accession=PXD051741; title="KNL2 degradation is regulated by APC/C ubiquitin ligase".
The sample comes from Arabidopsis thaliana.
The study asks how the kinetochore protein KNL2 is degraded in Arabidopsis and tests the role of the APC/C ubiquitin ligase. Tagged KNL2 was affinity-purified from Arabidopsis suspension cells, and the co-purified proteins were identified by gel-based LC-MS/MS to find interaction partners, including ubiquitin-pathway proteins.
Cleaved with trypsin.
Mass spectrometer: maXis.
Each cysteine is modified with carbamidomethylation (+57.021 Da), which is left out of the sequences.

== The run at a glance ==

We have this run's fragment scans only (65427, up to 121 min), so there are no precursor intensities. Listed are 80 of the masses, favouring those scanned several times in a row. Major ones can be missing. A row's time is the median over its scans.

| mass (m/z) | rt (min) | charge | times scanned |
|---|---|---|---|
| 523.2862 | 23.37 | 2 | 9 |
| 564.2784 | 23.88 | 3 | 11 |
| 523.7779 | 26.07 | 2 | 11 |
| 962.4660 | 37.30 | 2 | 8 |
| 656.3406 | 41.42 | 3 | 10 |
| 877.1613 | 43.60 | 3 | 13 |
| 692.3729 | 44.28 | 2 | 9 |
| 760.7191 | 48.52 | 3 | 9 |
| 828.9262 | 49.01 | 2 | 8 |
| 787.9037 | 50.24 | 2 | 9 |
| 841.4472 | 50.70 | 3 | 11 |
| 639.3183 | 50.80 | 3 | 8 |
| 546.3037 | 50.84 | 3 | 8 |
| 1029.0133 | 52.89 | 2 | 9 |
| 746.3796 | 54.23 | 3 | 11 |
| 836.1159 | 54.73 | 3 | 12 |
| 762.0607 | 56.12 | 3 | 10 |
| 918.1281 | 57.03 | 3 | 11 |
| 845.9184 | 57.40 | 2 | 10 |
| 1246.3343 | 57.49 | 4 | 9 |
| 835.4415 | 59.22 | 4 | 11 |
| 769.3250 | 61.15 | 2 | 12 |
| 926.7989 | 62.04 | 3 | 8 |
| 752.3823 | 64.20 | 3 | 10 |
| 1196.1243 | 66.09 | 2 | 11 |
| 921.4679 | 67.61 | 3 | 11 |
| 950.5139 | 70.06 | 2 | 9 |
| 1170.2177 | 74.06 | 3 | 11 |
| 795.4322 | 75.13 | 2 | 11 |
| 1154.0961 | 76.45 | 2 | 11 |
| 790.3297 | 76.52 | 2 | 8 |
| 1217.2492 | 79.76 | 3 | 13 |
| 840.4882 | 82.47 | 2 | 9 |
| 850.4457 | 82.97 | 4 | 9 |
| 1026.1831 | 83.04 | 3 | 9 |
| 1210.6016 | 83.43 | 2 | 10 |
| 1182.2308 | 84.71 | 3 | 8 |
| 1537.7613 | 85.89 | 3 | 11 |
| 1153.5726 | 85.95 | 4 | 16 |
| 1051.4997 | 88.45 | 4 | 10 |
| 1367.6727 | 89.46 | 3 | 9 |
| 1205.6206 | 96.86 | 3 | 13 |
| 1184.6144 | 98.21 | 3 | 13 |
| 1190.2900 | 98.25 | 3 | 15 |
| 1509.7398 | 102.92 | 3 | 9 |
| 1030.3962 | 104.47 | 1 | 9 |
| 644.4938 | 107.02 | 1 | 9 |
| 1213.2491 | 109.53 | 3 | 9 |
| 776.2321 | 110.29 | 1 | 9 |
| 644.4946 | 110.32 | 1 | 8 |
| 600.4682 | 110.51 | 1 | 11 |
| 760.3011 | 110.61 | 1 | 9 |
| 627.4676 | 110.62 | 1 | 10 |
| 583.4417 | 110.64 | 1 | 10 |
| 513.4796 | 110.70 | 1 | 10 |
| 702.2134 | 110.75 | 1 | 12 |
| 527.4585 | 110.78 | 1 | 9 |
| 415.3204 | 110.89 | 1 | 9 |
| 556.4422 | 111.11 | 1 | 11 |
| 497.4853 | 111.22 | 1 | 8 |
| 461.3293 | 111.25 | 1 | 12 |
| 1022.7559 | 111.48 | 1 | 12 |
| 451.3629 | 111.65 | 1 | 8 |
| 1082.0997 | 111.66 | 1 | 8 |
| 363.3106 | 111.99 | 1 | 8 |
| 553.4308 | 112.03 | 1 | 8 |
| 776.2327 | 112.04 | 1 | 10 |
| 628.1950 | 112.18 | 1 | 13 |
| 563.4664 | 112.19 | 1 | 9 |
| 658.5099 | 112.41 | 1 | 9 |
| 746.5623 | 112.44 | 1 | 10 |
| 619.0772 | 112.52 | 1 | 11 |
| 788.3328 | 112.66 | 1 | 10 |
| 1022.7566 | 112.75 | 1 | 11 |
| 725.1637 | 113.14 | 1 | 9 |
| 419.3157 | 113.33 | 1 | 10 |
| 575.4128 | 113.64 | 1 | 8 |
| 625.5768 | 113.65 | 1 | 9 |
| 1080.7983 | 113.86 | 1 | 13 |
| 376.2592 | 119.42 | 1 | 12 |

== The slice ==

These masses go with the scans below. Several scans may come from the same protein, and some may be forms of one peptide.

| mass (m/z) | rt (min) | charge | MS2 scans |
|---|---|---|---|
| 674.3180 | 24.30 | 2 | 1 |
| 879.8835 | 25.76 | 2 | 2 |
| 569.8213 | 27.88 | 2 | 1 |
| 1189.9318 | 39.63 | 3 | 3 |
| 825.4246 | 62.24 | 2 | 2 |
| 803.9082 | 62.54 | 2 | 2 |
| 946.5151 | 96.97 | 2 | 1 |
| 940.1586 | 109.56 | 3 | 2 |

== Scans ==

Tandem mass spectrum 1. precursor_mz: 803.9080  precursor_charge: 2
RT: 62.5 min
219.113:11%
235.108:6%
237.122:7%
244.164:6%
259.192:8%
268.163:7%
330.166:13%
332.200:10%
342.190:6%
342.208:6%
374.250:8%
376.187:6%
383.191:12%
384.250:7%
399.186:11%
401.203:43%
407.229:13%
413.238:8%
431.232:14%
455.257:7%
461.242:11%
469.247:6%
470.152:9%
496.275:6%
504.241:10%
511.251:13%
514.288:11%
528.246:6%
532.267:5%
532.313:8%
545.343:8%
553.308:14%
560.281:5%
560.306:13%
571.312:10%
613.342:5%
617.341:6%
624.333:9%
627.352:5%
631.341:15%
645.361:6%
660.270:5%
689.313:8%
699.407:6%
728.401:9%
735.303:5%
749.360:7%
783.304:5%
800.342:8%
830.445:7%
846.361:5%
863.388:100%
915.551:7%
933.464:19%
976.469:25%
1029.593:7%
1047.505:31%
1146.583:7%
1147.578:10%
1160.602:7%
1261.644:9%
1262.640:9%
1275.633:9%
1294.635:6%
Possible identities:
1) AFLEVALPFDGNEGK	confident
Ions assigned: y5 = 504.241 | y8 = 863.388 | y9 = 976.469 | y10 = 1047.505 | y11 = 1146.583 | y12 = 1275.633 | b2 = 219.113 | b3 = 332.200 | b4 = 461.242 | b5 = 560.306 | b6 = 631.341 | b11 = 1160.602 | y8-NH3 = 846.361 | b6-H2O = 613.342 | a5 = 532.313 | internal LEVA = 413.238 | y11 M+1 = 1147.578

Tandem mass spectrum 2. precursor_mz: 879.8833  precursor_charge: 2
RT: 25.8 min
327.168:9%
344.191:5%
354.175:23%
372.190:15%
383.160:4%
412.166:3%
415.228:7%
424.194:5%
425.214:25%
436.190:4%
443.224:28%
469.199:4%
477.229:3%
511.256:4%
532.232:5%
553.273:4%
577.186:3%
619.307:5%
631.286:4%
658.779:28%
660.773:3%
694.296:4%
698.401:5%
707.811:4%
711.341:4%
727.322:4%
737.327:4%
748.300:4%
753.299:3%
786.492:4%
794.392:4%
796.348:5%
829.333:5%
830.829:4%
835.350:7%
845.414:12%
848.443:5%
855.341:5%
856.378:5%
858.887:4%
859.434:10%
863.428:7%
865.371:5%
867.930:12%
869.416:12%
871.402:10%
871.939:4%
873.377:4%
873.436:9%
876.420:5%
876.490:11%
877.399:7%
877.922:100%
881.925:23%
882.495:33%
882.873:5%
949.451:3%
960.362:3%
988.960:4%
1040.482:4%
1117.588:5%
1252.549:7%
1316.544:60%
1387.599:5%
Possible identities:
1) SAAAAAPM[+15.9949]DTSTDSSGFR	possible
Ions assigned: y5 = 553.273 | y8 = 856.378 | y12 = 1316.544 | y12 2+ = 658.779 | y13 = 1387.599 | y13 2+ = 694.296 | b5 = 372.190 | b6 = 443.224 | y12-CH4SO = 1252.549 | b5-H2O = 354.175 | b6-H2O = 425.214 | a5 = 344.191 | a6 = 415.228

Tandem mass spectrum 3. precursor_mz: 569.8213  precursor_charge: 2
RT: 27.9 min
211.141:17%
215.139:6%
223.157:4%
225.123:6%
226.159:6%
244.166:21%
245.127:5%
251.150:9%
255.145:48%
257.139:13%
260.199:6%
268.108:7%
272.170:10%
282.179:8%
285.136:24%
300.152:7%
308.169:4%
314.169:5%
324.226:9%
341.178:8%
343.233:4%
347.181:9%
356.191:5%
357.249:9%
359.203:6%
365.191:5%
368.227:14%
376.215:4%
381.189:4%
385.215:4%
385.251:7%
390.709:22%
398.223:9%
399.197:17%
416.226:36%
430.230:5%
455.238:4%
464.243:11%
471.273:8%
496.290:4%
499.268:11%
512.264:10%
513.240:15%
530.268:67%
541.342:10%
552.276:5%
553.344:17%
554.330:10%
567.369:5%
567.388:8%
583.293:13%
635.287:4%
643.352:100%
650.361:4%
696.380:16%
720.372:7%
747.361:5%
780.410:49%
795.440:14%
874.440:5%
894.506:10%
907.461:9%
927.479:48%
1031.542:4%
Possible identities:
1) FPVVLSHPSR	probable
Ions assigned: y3 = 359.203 | y5 = 583.293 | y6 = 696.380 | y7 = 795.440 | y7 2+ = 398.223 | y8 = 894.506 | y9 2+ = 496.290 | b2 = 245.127

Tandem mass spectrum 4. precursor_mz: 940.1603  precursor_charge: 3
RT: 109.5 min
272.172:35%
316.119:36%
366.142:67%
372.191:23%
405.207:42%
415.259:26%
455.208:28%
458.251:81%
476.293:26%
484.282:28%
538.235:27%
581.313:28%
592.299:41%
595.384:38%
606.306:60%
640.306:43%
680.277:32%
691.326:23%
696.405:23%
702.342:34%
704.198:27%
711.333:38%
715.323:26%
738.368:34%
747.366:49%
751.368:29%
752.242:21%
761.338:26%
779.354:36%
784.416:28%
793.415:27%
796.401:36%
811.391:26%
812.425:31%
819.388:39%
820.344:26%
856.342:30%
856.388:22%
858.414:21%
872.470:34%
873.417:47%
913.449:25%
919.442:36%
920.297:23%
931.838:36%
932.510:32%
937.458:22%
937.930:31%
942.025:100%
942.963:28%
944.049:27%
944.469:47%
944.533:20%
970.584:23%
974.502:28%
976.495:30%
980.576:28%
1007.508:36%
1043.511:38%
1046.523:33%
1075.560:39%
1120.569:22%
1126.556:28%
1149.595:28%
Possible identities:
1) DYSSNIVLIDPLASLAAVEEFLWPR	probable
Ions assigned: y2 = 272.172 | y3 = 458.251 | y7 = 976.495 | y8 = 1075.560 | b6 = 680.277 | b7 = 779.354 | b10 = 1120.569 | b7-H2O = 761.338

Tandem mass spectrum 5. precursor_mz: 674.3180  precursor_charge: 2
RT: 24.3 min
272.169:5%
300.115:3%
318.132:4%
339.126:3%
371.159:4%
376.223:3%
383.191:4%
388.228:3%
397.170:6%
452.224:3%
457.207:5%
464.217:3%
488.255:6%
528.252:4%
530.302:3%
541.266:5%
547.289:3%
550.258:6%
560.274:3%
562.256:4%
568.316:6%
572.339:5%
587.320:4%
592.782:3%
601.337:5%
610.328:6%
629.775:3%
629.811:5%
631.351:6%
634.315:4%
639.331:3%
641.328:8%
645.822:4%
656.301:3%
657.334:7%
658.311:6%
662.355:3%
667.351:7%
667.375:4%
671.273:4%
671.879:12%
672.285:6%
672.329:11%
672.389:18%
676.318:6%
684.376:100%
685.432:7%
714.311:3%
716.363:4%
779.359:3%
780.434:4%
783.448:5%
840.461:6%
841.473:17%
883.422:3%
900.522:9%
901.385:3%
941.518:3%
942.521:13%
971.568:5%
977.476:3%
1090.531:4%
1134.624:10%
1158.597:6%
Possible identities:
1) EQLNM[+15.9949]DAAAAAAR	probable
Ions assigned: y4 = 388.228 | y6 = 530.302 | y7 = 601.337 | y8 = 716.363 | y11 = 1090.531
Looks chimeric with: VIYASQITAKPR, 2+, precursor 673.89. Ions: y2 = 272.169 | b3 = 376.223 | y6 = 685.432 | y8 = 900.522 | y10 = 1134.624

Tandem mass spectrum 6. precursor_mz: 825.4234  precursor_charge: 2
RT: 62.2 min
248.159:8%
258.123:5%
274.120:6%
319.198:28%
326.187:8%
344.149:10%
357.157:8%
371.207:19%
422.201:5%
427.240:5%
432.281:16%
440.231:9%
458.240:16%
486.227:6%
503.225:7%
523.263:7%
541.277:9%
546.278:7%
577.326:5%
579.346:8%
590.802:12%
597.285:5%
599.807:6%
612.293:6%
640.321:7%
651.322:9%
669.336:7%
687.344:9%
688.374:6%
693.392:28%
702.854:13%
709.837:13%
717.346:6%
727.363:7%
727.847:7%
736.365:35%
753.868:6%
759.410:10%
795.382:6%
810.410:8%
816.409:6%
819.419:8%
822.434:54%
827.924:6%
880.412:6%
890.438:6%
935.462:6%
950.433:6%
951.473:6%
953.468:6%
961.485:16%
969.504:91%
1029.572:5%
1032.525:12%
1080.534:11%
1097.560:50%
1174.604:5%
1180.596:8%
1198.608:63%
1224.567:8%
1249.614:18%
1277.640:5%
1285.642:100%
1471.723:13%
Possible identities:
1) GALSFAAAAMAGLGAASGR	probable
Ions assigned: y8 = 688.374 | y9 = 759.410 | y11 = 961.485 | y12 = 1032.525 | y14 = 1174.604 | y9-H2O 2+ = 371.207 | b5-H2O = 458.240 | prec-H2O 2+ = 816.409

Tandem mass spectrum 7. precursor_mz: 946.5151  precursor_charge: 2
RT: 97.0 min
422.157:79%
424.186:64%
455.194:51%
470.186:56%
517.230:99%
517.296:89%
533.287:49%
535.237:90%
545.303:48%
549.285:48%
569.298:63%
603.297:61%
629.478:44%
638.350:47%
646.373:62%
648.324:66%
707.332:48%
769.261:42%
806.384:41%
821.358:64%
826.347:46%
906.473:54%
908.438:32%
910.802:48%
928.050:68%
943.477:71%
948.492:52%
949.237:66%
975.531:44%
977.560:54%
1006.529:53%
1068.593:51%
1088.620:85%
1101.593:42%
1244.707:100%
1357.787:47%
Possible identities:
1) EEYLIGVISEILGEISK	probable
Ions assigned: y5 = 533.287 | y6 = 646.373 | y9 = 975.531 | y10 = 1088.620 | y12 = 1244.707 | y13 = 1357.787 | b3 = 422.157 | b4 = 535.237 | b5 = 648.324 | b4-H2O = 517.230

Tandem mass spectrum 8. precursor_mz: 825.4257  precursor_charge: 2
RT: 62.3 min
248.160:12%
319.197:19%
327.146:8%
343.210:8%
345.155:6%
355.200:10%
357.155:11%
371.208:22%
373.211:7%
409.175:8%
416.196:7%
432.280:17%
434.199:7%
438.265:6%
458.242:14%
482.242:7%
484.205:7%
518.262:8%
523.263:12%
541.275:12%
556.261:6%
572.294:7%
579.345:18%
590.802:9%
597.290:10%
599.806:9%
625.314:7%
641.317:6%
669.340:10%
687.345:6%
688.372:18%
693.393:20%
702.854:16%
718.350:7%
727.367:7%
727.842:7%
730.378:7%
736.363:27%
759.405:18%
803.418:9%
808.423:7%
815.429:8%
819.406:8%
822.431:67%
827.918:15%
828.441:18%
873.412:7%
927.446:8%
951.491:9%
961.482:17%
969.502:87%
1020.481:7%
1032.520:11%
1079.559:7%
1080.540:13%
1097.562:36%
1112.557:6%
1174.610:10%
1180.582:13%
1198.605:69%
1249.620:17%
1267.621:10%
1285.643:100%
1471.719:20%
The same precursor as scan 6 and at about the same time. Recurring here: that scan's y8, y9, y11, y12 and y14.
Possible identities:
1) GALSFAAAAMAGLGAASGR	probable
Ions assigned: y6 = 518.262 | y8 = 688.372 | y9 = 759.405 | y11 = 961.482 | y12 = 1032.520 | y14 = 1174.610 | y9-H2O 2+ = 371.208 | b5-H2O = 458.242 | b10-H2O = 873.412

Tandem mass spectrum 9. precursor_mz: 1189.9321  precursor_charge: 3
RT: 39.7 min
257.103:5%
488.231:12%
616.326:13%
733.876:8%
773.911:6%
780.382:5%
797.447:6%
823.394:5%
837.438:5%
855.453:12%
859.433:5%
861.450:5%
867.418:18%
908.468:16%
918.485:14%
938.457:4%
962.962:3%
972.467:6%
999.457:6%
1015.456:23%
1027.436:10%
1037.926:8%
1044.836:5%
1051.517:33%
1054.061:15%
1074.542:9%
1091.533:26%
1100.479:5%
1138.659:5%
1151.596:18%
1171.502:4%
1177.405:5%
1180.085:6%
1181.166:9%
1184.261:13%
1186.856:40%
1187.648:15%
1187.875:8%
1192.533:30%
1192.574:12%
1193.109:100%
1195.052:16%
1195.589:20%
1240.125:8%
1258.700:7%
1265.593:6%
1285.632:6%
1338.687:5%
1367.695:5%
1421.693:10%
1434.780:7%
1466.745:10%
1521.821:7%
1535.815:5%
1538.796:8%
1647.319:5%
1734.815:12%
Possible identities:
1) SESALKPAAPIGNTEPGTLPSGAGVSSPSSSTPASTTR	possible
Ions assigned: y11 = 1091.533 | y13 = 1265.593 | y15 = 1421.693 | y19 2+ = 867.418 | y23 2+ = 1051.517 | b5 = 488.231 | b6 = 616.326 | b9 = 855.453 | b15 = 1466.745 | b15 2+ = 733.876 | b18 2+ = 861.450 | b9-H2O = 837.438 | prec-NH3 3+ = 1184.261

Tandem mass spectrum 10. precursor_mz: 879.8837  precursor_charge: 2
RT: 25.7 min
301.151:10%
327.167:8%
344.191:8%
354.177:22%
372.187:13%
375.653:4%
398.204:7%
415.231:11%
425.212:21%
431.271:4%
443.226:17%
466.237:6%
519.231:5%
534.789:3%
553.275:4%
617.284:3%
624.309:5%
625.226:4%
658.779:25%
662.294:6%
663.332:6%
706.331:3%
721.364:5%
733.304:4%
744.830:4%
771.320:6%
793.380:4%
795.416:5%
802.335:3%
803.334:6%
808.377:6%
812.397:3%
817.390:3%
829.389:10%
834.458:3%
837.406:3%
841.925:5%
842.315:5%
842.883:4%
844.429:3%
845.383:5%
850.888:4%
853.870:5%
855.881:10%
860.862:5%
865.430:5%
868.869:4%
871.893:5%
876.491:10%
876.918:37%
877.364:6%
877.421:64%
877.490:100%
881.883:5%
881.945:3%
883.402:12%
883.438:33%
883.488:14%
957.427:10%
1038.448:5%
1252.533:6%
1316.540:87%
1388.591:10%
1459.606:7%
Possible identities:
1) SAAAAAPM[+15.9949]DTSTDSSGFR	probable
Ions assigned: y4 = 466.237 | y5 = 553.275 | y9 = 957.427 | y12 = 1316.540 | y12 2+ = 658.779 | b4 = 301.151 | b5 = 372.187 | b6 = 443.226 | b9 = 802.335 | b5-H2O = 354.177 | b6-H2O = 425.212 | a5 = 344.191 | a6 = 415.231

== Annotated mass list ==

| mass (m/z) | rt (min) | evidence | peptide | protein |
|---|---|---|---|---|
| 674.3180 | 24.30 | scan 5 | EQLNM[+15.9949]DAAAAAAR | UPL3 |
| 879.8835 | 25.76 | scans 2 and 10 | SAAAAAPM[+15.9949]DTSTDSSGFR | UPL3 |
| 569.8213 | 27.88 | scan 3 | FPVVLSHPSR | UPL3 |
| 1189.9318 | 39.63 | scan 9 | SESALKPAAPIGNTEPGTLPSGAGVSSPSSSTPASTTR (uncertain) | UPL3, if the peptide is right |
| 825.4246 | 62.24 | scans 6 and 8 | GALSFAAAAMAGLGAASGR | UPL3 |
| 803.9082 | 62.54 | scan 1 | AFLEVALPFDGNEGK | UPL3 |
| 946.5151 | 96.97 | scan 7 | EEYLIGVISEILGEISK | UPL3 |
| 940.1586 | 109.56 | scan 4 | DYSSNIVLIDPLASLAAVEEFLWPR | UPL3 |

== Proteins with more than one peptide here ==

- Scans 1, 3, 4, 5, 6, 7, 8 and 10: 7 peptides of E3 ubiquitin-protein ligase UPL3 (UPL3, Q6WWW4). These scans cover residues 67-84, 122-134, 795-811, 861-875, 896-905, 939-963 and 1176-1194 of its 1888 residues. Scans 2 and 9 may belong here too.